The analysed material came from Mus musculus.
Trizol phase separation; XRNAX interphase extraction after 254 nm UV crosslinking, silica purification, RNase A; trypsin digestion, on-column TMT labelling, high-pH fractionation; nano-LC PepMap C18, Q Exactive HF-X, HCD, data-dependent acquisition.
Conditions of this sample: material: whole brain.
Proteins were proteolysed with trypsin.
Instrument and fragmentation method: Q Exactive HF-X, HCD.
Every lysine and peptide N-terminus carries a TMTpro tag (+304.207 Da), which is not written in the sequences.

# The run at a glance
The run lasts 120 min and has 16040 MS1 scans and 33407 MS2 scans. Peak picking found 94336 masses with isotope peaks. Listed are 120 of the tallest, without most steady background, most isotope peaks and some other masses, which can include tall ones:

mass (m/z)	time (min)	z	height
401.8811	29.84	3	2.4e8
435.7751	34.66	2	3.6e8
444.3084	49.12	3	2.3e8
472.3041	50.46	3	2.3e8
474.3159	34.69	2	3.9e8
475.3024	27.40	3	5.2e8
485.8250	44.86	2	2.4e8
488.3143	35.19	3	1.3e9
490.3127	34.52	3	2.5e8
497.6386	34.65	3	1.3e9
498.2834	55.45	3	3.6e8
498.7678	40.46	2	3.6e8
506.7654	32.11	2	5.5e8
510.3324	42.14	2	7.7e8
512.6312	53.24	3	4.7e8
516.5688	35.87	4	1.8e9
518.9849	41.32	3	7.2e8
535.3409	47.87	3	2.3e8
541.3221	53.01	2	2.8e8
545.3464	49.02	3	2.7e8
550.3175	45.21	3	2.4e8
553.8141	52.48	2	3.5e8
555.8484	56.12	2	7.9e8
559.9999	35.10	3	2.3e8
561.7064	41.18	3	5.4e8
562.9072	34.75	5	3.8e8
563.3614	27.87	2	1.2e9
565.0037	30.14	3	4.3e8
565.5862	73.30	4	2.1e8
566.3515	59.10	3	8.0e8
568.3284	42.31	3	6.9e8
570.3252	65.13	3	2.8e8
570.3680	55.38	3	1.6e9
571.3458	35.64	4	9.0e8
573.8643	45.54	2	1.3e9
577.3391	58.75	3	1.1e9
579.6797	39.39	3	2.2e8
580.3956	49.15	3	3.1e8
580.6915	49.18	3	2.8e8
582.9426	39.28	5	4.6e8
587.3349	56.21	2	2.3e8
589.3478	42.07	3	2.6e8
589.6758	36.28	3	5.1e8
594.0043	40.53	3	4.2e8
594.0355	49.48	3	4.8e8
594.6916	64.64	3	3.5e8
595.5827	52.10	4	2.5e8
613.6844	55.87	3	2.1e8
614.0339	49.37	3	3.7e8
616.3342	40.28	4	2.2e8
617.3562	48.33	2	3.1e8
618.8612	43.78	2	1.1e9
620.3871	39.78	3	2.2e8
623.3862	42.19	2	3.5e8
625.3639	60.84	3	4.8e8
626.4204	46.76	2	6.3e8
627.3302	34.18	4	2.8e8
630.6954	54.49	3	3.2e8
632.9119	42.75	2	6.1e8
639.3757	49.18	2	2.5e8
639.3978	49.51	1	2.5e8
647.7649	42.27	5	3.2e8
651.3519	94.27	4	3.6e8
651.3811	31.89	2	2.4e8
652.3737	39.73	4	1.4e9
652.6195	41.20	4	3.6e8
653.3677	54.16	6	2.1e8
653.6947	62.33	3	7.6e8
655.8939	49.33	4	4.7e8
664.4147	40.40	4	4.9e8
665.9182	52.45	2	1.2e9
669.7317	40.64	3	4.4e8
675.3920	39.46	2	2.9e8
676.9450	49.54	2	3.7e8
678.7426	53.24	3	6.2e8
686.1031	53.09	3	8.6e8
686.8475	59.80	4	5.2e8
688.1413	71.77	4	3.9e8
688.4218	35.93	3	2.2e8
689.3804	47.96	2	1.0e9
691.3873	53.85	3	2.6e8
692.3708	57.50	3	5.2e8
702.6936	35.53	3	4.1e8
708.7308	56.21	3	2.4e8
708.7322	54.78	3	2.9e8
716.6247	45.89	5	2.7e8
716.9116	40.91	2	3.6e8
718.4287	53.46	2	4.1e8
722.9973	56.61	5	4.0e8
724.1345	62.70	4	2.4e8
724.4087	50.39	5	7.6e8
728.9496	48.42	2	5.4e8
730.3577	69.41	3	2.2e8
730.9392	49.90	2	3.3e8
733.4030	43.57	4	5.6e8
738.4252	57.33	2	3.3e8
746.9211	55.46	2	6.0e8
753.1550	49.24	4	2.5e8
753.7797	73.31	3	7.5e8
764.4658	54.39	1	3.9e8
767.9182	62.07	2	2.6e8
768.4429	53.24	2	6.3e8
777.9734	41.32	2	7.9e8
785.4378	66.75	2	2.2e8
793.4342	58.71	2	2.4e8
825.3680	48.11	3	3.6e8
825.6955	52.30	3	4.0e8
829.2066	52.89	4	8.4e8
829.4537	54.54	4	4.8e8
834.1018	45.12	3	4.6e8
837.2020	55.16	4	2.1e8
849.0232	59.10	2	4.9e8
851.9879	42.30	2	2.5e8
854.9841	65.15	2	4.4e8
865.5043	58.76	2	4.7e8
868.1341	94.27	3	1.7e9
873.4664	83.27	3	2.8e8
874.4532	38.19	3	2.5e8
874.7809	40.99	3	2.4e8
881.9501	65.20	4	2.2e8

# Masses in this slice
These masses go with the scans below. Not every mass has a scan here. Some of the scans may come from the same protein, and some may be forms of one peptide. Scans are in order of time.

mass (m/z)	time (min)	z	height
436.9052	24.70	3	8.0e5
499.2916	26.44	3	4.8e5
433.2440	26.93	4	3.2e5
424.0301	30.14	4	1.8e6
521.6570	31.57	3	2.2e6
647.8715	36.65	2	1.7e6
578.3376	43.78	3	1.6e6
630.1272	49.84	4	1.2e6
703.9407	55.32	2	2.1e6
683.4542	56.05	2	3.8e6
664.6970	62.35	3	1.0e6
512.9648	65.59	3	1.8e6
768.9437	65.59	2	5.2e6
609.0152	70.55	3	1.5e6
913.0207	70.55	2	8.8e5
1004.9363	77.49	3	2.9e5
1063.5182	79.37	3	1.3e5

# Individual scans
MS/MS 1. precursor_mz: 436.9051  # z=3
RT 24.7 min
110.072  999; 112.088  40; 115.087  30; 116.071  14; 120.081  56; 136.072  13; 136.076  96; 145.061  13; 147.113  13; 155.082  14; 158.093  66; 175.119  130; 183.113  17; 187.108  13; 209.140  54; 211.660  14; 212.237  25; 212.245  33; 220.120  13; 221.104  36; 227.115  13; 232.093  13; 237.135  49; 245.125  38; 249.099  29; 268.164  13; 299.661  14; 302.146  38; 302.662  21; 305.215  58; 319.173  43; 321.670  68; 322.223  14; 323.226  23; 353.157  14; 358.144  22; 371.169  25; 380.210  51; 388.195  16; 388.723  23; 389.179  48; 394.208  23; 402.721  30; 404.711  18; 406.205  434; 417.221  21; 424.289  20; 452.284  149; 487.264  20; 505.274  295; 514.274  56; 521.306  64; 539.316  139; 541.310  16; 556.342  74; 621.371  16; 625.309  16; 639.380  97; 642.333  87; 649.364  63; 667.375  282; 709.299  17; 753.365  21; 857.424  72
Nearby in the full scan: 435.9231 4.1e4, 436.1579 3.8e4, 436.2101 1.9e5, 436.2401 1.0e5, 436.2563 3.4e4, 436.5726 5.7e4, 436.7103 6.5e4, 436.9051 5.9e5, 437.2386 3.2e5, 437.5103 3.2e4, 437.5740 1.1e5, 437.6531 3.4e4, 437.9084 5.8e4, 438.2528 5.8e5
Sequence: FSQHVSGSR, high, 99%
Source protein: MAP kinase-activating death domain protein (Madd, Q80U28)
Ion assignments:
  110.07 immonium H
  406.21 y4
  505.27 y5
  667.38 b3
  452.28 b1
  539.32 b2
  175.12 y1
  639.38 a3
  642.33 y6
  857.42 y8
  321.67 y6++
  158.09 y1-NH3
  521.31 b2-H2O
  649.36 b3-H2O
  305.22 cleaved tag
  120.08 immonium F
  209.14 HV-CO internal
  237.14 HV internal
  389.18 y4-NH3
  319.17 y3
  112.09 immonium R-NH3
  245.13 y2-NH3
  302.15 y3-NH3
  402.72 b4++
  394.21 b4-NH3++
  753.37 y7-NH3
  487.26 y5-H2O
  424.29 a1
  625.31 y6-NH3
  388.20 y4-H2O
  353.16 SQH internal
  187.11 VS internal
  232.09 SGS internal
  145.06 SG internal

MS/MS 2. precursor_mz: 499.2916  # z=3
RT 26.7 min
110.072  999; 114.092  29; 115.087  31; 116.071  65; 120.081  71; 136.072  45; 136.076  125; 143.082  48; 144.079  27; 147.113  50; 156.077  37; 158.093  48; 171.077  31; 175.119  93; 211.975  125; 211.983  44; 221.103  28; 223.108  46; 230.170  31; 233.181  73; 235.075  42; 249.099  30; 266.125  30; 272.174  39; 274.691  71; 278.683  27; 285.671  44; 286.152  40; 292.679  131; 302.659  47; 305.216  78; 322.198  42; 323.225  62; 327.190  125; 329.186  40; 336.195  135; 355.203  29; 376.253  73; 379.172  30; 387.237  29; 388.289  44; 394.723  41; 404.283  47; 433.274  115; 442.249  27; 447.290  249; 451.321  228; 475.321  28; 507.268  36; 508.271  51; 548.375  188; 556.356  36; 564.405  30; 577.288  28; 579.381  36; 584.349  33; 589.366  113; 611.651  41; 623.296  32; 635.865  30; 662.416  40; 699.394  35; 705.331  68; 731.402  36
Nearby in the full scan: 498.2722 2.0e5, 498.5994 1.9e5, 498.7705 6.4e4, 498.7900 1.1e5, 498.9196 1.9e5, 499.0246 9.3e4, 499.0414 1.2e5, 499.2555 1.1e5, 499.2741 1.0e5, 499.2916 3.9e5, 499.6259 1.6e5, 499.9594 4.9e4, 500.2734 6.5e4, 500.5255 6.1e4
Sequence: AAHSYNPK, high, 99%
Source protein: YTH domain-containing family protein 1 (Ythdf1, P59326)
Ion assignments:
  110.07 immonium H
  447.29 b2
  451.32 y1
  548.38 y2
  336.20 b4++
  292.68 b3++
  327.19 b4-H2O++
  136.08 immonium Y
  305.22 cleaved tag
  376.25 b1
  274.69 y2++
  662.42 y3
  556.36 a3
  584.35 b3

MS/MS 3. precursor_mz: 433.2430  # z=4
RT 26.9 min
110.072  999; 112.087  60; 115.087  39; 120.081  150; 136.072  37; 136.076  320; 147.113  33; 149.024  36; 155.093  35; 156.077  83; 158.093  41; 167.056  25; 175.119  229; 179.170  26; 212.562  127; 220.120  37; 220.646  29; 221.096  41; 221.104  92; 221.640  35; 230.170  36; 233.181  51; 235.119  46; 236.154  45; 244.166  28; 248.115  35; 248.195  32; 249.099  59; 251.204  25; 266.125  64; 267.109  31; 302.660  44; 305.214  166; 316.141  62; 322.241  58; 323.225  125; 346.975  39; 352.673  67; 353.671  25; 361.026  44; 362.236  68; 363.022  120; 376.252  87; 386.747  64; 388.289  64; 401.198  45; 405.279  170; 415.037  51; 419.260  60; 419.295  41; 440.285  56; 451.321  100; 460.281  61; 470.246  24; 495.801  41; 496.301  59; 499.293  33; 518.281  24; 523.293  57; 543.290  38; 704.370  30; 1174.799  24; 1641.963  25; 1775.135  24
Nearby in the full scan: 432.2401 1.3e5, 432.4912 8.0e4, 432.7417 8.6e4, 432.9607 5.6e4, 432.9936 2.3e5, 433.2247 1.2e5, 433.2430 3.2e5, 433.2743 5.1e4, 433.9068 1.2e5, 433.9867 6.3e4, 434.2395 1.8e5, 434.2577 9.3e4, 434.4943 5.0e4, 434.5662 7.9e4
Sequence: no confident match

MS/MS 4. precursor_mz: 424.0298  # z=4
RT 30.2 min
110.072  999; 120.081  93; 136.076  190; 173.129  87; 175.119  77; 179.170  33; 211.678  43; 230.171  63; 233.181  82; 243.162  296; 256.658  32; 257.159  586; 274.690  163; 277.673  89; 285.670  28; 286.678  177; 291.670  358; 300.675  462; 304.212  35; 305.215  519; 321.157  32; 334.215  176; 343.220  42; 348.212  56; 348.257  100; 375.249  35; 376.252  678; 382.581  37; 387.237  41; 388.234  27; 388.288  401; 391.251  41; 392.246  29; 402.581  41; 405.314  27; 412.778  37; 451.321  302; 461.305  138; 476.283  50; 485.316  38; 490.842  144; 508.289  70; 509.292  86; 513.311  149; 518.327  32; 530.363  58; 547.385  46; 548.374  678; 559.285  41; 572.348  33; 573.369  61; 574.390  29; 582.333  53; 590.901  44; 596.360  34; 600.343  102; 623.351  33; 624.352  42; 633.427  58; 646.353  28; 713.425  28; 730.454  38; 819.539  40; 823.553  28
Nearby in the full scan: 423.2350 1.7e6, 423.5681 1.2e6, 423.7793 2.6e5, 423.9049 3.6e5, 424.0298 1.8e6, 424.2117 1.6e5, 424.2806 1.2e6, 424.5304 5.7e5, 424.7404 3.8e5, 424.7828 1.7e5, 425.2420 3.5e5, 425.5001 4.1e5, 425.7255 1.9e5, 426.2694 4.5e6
Sequence: AHSLKPK, high, 99%
Source protein: MAP kinase-activating death domain protein (Madd, Q80U28)
Ion assignments:
  110.07 immonium H
  376.25 b1
  548.37 y2
  257.16 b2++
  305.22 cleaved tag
  300.68 b3++
  291.67 b3-H2O++
  451.32 y1
  274.69 y2++
  513.31 b2
  490.84 y3++
  600.34 b3
  348.26 a1
  573.37 b5++
  530.36 y2-H2O
  633.43 SLK internal
  348.21 b4-H2O++
  582.33 b3-H2O
  547.39 y4++
  590.90 y5++
  485.32 a2
  382.58 b5+++
  572.35 a3
  713.43 b4

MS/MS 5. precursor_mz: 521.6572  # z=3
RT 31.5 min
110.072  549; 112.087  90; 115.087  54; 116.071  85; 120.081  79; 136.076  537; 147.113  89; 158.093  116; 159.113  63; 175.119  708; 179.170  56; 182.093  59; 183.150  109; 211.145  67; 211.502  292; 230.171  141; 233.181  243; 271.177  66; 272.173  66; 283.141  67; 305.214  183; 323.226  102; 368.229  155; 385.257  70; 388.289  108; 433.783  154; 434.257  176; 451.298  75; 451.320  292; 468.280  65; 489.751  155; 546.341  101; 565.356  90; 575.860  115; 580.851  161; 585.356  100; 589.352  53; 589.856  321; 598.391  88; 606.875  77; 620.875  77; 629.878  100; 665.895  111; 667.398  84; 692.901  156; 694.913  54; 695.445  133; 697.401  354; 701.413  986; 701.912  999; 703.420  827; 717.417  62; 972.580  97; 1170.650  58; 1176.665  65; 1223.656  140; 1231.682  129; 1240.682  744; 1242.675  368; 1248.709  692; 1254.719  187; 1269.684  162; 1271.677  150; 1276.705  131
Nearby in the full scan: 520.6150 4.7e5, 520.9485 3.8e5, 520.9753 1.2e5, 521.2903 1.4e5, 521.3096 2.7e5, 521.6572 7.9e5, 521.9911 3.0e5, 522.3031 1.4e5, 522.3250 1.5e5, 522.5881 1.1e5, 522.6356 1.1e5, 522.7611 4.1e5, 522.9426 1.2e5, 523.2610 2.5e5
Sequence: EKPAGSPIR, high, 99%
Source protein: MAP kinase-activating death domain protein (Madd, Q80U28)
Ion assignments:
  175.12 y1
  697.40 y7
  589.86 b6++
  305.21 cleaved tag
  434.26 b1
  580.85 b6-H2O++
  368.23 y3-NH3
  433.78 b2++
  158.09 y1-NH3
  546.34 b5++
  112.09 immonium R-NH3
  565.36 y8++
  385.26 y3
  271.18 y2-NH3

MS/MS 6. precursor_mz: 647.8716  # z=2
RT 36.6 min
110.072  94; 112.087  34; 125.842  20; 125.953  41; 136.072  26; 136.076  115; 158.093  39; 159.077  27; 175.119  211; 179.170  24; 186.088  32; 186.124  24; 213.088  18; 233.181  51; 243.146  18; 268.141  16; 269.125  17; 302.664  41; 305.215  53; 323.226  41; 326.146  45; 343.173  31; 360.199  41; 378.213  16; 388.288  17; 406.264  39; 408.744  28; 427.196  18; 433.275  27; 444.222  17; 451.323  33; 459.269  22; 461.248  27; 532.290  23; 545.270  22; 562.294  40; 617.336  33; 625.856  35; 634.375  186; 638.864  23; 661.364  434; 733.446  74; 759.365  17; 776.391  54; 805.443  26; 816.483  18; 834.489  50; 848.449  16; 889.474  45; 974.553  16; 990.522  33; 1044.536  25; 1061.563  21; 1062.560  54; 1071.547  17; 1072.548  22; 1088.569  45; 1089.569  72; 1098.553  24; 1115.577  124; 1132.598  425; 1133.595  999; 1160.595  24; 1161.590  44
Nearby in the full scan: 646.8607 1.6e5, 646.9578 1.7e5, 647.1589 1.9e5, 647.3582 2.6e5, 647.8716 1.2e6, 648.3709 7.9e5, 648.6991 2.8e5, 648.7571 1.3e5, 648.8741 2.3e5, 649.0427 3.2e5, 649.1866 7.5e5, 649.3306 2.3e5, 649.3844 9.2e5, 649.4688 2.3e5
Sequence: TLDVTTGQR, high, 99%
Source protein: Heterogeneous nuclear ribonucleoprotein Q (Syncrip, Q7TMK9)
Ion assignments:
  661.36 y6
  175.12 y1
  634.38 b3
  733.45 b4
  776.39 y7
  305.22 cleaved tag
  834.49 b5
  889.47 y8
  360.20 y3
  562.29 y5
  158.09 y1-NH3
  406.26 b1
  112.09 immonium R-NH3
  343.17 y3-NH3
  461.25 y4
  638.86 precursor-H2O++
  545.27 y5-NH3
  816.48 b5-H2O
  444.22 y4-NH3
  759.37 y7-NH3
  974.55 b7-H2O

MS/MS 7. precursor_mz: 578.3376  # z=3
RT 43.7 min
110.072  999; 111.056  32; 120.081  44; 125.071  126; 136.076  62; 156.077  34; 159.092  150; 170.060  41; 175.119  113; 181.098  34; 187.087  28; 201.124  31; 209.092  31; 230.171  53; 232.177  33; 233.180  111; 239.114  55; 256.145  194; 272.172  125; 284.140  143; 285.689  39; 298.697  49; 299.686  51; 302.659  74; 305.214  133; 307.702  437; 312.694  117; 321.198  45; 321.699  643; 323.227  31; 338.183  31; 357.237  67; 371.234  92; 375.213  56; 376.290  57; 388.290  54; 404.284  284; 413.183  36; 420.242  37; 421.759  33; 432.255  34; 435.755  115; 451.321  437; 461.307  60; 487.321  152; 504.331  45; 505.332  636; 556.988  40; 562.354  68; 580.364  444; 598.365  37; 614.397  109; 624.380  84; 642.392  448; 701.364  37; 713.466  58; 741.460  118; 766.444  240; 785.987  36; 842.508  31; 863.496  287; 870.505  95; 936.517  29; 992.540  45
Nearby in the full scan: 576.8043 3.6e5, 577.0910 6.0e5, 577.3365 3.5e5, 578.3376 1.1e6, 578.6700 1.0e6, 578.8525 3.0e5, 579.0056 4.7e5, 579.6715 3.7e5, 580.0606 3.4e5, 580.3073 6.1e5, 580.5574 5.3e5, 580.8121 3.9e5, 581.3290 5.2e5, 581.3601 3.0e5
Sequence: VTHVEPWEK, high, 99%
Source protein: Pre-mRNA-splicing factor 38B (Prpf38b, Q80SY5)
Ion assignments:
  110.07 immonium H
  321.70 b3++
  505.33 b2
  642.39 b3
  580.36 y2
  451.32 y1
  863.50 y4
  404.28 b1
  766.44 y3
  256.15 PW-CO internal
  487.32 b2-H2O
  159.09 immonium W
  284.14 PW internal
  305.21 cleaved tag
  741.46 b4
  312.69 b3-H2O++
  435.76 b5++
  614.40 a3
  870.51 b5
  371.23 b4++
  624.38 b3-H2O
  562.35 y2-H2O
  713.47 a4
  376.29 a1
  375.21 y3-NH3++
  239.11 TH internal
  992.54 y5
  413.18 EPW internal
  432.26 y4++
  842.51 a5
  338.18 THV internal

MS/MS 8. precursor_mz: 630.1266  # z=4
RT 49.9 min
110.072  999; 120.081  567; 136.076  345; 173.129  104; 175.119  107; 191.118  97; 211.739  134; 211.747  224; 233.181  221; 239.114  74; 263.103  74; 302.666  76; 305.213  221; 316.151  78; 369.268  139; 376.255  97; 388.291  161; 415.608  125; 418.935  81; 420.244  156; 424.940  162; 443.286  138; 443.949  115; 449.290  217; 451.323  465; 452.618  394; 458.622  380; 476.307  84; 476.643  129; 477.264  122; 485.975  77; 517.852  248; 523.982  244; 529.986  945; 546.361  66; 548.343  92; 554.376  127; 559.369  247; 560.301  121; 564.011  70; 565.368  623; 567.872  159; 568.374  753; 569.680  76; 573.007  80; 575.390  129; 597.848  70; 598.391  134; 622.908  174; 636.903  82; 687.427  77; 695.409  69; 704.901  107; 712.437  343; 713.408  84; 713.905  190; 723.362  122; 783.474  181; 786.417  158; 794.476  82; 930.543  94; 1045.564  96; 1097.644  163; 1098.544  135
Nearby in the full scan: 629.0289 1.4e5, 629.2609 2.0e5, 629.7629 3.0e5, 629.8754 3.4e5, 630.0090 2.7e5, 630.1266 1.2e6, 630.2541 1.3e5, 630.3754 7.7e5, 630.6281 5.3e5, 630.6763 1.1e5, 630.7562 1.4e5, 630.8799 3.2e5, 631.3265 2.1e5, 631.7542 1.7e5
Sequence: KPISTHTVDFAFNK, high, 99%
Source protein: Integrin beta-5 (Itgb5, O70309)
Ion assignments:
  110.07 immonium H
  529.99 b9+++
  568.37 b5++
  565.37 y2
  120.08 immonium F
  451.32 y1
  458.62 b7+++
  712.44 y3
  517.85 b4++
  559.37 b5-H2O++
  783.47 y4
  424.94 b6+++
  369.27 b1++
  1045.56 y6
  930.54 y5
  548.34 y2-NH3
  636.90 b6++
  794.48 b9++
  316.15 TVD internal
  687.43 b7++
  263.10 DF internal
  239.11 TH internal
  695.41 y3-NH3

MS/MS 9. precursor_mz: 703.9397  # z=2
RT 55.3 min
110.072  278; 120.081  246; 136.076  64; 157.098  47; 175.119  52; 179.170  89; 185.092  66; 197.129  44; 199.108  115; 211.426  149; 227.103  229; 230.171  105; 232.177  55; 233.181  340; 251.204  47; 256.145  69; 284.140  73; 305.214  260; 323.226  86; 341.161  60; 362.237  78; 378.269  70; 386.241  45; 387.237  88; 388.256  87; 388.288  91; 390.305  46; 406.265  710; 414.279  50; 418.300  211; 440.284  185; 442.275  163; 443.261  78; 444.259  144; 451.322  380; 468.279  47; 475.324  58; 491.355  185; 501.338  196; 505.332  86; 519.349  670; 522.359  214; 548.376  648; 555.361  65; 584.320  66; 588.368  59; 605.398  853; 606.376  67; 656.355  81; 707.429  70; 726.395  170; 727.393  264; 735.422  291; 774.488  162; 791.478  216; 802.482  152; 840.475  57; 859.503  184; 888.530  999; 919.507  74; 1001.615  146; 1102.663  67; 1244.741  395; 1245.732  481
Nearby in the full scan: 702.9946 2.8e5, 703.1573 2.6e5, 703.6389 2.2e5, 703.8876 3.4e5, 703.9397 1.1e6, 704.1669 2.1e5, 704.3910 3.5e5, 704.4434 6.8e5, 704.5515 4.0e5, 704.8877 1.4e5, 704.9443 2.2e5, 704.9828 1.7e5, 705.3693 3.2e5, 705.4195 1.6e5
Sequence: TLPWGPK, high, 99%
Source protein: Vigilin (Hdlbp, Q8VDJ3)
Ion assignments:
  888.53 y5
  605.40 y3
  406.27 b1
  519.35 b2
  548.38 y2
  451.32 y1
  305.21 cleaved tag
  791.48 y4
  501.34 b2-H2O
  491.36 a2
  859.50 b5
  774.49 a4
  802.48 b4
  1001.62 y6
  284.14 PW internal
  378.27 a1
  256.15 PW-CO internal
  341.16 PWG internal
  588.37 y3-NH3

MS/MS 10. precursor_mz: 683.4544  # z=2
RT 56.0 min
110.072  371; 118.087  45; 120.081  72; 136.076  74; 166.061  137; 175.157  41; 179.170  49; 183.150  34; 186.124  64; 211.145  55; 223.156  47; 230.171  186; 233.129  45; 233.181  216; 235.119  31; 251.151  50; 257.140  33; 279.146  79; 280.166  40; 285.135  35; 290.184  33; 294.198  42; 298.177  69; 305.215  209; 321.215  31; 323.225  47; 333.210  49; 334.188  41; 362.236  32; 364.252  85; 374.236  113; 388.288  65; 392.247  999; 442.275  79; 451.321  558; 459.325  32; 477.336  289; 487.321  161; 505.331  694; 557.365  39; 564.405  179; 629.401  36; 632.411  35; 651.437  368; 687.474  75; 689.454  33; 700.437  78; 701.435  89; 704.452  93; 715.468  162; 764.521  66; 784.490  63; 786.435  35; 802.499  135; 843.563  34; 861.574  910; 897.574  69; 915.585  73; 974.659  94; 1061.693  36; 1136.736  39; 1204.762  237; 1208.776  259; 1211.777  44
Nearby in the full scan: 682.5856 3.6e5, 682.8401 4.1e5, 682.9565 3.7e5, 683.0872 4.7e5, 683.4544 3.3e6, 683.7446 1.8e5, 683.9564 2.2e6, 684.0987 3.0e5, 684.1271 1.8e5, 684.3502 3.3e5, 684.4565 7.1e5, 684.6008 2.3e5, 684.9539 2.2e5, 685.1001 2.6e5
Sequence: SIPLSIK, high, 99%
Source protein: (E3-independent) E2 ubiquitin-conjugating enzyme UBE2O (Ube2o, Q6ZPJ3)
Ion assignments:
  392.25 b1
  861.57 y5
  505.33 b2
  451.32 y1
  651.44 y3
  477.34 a2
  305.22 cleaved tag
  564.41 y2
  715.47 b4
  487.32 b2-H2O
  802.50 b5
  974.66 y6
  364.25 a1
  687.47 a4
  915.59 b6
  897.57 b6-H2O
  298.18 PLS internal
  764.52 y4
  784.49 b5-H2O
  211.15 IP internal
  280.17 PLS-H2O internal
  843.56 y5-H2O
  183.15 IP-CO internal

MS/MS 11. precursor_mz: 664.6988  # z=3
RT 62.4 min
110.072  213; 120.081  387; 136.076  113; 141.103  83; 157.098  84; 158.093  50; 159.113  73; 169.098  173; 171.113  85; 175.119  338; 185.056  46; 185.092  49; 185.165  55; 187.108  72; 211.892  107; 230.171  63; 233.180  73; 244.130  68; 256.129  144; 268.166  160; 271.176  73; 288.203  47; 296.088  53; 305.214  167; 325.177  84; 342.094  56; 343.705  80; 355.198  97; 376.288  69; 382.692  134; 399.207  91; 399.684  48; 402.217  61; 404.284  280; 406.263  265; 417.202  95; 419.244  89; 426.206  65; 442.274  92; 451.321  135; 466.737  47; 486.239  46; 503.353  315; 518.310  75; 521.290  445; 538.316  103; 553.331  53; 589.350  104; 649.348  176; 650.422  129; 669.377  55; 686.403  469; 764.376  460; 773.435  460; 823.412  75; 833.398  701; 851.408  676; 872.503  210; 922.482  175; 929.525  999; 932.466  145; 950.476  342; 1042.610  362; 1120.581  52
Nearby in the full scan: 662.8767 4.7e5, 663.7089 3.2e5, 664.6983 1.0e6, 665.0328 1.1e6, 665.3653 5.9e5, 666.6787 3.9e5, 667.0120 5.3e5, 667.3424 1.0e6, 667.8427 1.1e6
Sequence: TDQDSVIGVSPAVMIR, high, 99%
Source protein: MAP kinase-activating death domain protein (Madd, Q80U28)
Ion assignments:
  929.53 y9
  833.40 b5-H2O
  851.41 b5
  686.40 y6
  764.38 b4
  773.44 y7
  521.29 b2
  1042.61 y10
  950.48 b6
  175.12 y1
  406.26 b1
  872.50 y8
  649.35 b3
  922.48 a6
  169.10 PA internal
  305.21 cleaved tag
  268.17 PAV internal
  932.47 b6-H2O
  256.13 SPA internal
  589.35 y5
  355.20 VSPA internal
  399.21 PAVM internal
  419.24 y3
  171.11 IG internal
  157.10 GV internal
  141.10 PA-CO internal
  343.71 y6++
  823.41 a5
  518.31 y4
  271.18 y2-NH3
  159.11 SV-CO internal
  187.11 SV internal
  244.13 GVS internal
  402.22 y3-NH3
  669.38 y6-NH3
  1120.58 b8
  158.09 y1-NH3
  185.09 SP internal
  288.20 y2

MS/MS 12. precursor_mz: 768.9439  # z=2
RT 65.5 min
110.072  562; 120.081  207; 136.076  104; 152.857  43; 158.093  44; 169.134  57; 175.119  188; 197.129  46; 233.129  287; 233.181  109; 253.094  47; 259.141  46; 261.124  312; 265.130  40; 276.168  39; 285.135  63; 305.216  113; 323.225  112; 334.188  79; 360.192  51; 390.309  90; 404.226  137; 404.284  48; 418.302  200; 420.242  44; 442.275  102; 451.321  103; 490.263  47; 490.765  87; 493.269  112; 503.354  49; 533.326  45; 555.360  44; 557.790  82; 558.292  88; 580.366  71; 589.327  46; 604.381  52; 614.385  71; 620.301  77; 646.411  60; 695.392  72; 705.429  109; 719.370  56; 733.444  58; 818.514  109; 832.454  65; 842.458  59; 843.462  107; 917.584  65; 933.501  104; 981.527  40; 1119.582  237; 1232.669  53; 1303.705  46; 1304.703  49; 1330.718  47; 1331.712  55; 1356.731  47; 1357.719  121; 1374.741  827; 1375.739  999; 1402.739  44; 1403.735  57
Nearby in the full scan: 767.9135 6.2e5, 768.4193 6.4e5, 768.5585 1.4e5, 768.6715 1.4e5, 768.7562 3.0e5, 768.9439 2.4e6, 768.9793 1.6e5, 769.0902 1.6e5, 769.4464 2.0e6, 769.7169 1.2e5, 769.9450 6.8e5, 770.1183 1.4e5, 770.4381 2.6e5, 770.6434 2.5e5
Sequence: LWTLVSEQTR, high, 99%
Source protein: Large ribosomal subunit protein uL15 (Rpl27a, P14115)
Ion assignments:
  1119.58 y9
  418.30 b1
  175.12 y1
  404.23 y3
  305.22 cleaved tag
  705.43 b3
  818.51 b4
  933.50 y8
  390.31 a1
  620.30 y5
  917.58 b5
  832.45 y7
  719.37 y6
  604.38 b2
  360.19 y6++
  259.14 y2-NH3
  158.09 y1-NH3
  276.17 y2

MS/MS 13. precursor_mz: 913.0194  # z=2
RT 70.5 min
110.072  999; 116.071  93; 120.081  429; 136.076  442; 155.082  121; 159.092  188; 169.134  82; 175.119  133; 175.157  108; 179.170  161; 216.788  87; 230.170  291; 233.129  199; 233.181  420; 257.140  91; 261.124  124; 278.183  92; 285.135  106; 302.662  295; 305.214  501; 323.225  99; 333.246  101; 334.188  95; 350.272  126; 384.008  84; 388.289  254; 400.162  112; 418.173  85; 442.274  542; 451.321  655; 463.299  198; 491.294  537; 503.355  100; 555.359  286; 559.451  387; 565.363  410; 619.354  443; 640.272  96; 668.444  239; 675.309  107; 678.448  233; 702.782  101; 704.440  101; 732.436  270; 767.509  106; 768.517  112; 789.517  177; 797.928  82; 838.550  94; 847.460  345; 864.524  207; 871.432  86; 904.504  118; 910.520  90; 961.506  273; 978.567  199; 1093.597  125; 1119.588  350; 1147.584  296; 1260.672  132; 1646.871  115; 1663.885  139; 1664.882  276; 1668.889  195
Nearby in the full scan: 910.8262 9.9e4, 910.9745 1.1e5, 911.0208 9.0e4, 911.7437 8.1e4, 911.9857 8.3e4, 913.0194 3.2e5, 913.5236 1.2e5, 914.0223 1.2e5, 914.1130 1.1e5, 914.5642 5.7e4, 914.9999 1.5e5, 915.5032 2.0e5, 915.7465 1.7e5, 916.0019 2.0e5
Sequence: WQLDNWLNK, high, 99%
Source protein: AF4/FMR2 family member 4 (Aff4, Q9ESC8)
Ion assignments:
  451.32 y1
  491.29 b1
  305.21 cleaved tag
  619.35 b2
  565.36 y2
  1119.59 a6
  847.46 b4
  1147.58 b6
  961.51 b5
  732.44 b3
  678.45 y3
  864.52 y4
  978.57 y5
  463.30 a1
  159.09 immonium W
  1260.67 b7
  1093.60 y6
  904.50 precursor-NH3++
  704.44 a3

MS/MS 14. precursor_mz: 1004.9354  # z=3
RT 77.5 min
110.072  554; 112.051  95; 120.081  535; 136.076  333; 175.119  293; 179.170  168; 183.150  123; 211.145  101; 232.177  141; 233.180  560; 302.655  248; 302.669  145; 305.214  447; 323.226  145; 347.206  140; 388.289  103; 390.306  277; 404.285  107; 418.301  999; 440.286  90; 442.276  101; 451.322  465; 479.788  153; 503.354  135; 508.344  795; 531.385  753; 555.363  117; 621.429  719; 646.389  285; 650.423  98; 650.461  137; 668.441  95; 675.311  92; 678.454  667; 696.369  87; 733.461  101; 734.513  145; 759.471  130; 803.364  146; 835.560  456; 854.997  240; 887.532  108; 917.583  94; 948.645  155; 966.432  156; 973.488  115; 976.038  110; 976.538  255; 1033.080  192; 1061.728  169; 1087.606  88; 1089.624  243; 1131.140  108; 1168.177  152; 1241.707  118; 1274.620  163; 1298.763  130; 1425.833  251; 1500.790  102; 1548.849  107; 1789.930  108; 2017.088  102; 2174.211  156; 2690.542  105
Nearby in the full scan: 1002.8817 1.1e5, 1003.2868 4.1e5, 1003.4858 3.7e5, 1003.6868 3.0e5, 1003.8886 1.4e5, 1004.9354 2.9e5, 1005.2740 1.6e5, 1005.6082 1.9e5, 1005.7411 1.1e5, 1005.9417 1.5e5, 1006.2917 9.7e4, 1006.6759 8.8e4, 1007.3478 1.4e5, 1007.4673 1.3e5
Sequence: IIFPAAEDKDQDLITIIGK, high, 99%
Source protein: Vigilin (Hdlbp, Q8VDJ3)
Ion assignments:
  418.30 b1
  508.34 y2
  531.39 b2
  621.43 y3
  678.45 b3
  120.08 immonium F
  451.32 y1
  835.56 y5
  305.21 cleaved tag
  390.31 a1
  976.54 b12++
  1089.62 b14++
  855.00 b10++
  1033.08 b13++
  1061.73 y7
  948.65 y6
  1168.18 y16++
  734.51 y4
  650.46 a3
  1241.71 y17++
  1131.14 b15-H2O++
  917.58 b6

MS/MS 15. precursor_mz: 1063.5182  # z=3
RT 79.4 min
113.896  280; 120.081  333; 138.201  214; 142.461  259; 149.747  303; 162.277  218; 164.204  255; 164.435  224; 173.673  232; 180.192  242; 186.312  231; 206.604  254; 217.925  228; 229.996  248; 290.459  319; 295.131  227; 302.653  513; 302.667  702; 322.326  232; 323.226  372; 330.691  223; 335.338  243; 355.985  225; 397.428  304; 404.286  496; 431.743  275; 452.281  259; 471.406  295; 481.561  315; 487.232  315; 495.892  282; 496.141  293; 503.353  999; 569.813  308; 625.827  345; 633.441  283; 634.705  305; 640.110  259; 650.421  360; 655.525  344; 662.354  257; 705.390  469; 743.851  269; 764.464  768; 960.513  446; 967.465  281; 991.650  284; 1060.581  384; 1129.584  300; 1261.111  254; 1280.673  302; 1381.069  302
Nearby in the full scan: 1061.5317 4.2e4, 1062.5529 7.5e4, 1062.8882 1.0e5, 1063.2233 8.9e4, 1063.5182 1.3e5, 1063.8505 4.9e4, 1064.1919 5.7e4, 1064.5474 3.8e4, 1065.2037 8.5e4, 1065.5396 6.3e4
Sequence: no confident match

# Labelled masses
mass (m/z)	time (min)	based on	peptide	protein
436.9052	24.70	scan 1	FSQHVSGSR	Madd
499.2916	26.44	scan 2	AAHSYNPK	Ythdf1
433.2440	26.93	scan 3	unknown	-
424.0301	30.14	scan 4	AHSLKPK	Madd
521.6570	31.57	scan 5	EKPAGSPIR	Madd
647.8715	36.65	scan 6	TLDVTTGQR	Syncrip
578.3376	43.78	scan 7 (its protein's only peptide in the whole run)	VTHVEPWEK	Prpf38b (rests on one peptide)
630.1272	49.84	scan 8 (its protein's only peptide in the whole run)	KPISTHTVDFAFNK	Itgb5 (rests on one peptide)
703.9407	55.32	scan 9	TLPWGPK	Hdlbp
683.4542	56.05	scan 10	SIPLSIK	Ube2o
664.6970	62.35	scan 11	TDQDSVIGVSPAVMIR	Madd
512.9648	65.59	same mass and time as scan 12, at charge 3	LWTLVSEQTR	Rpl27a
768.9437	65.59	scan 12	LWTLVSEQTR	Rpl27a
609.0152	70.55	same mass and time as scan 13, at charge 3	WQLDNWLNK	Aff4
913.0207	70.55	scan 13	WQLDNWLNK	Aff4
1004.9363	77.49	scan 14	IIFPAAEDKDQDLITIIGK	Hdlbp
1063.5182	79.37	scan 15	unknown	-

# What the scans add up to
- Scans 1, 4, 5 and 11: 4 peptides of MAP kinase-activating death domain protein (Madd, Q80U28). These scans cover residues 795-803, 1173-1188 and 1254-1269 of its 1577 residues.
- Scans 9 and 14: 2 peptides of Vigilin (Hdlbp, Q8VDJ3). These scans cover residues 761-779 and 1261-1267 of its 1268 residues.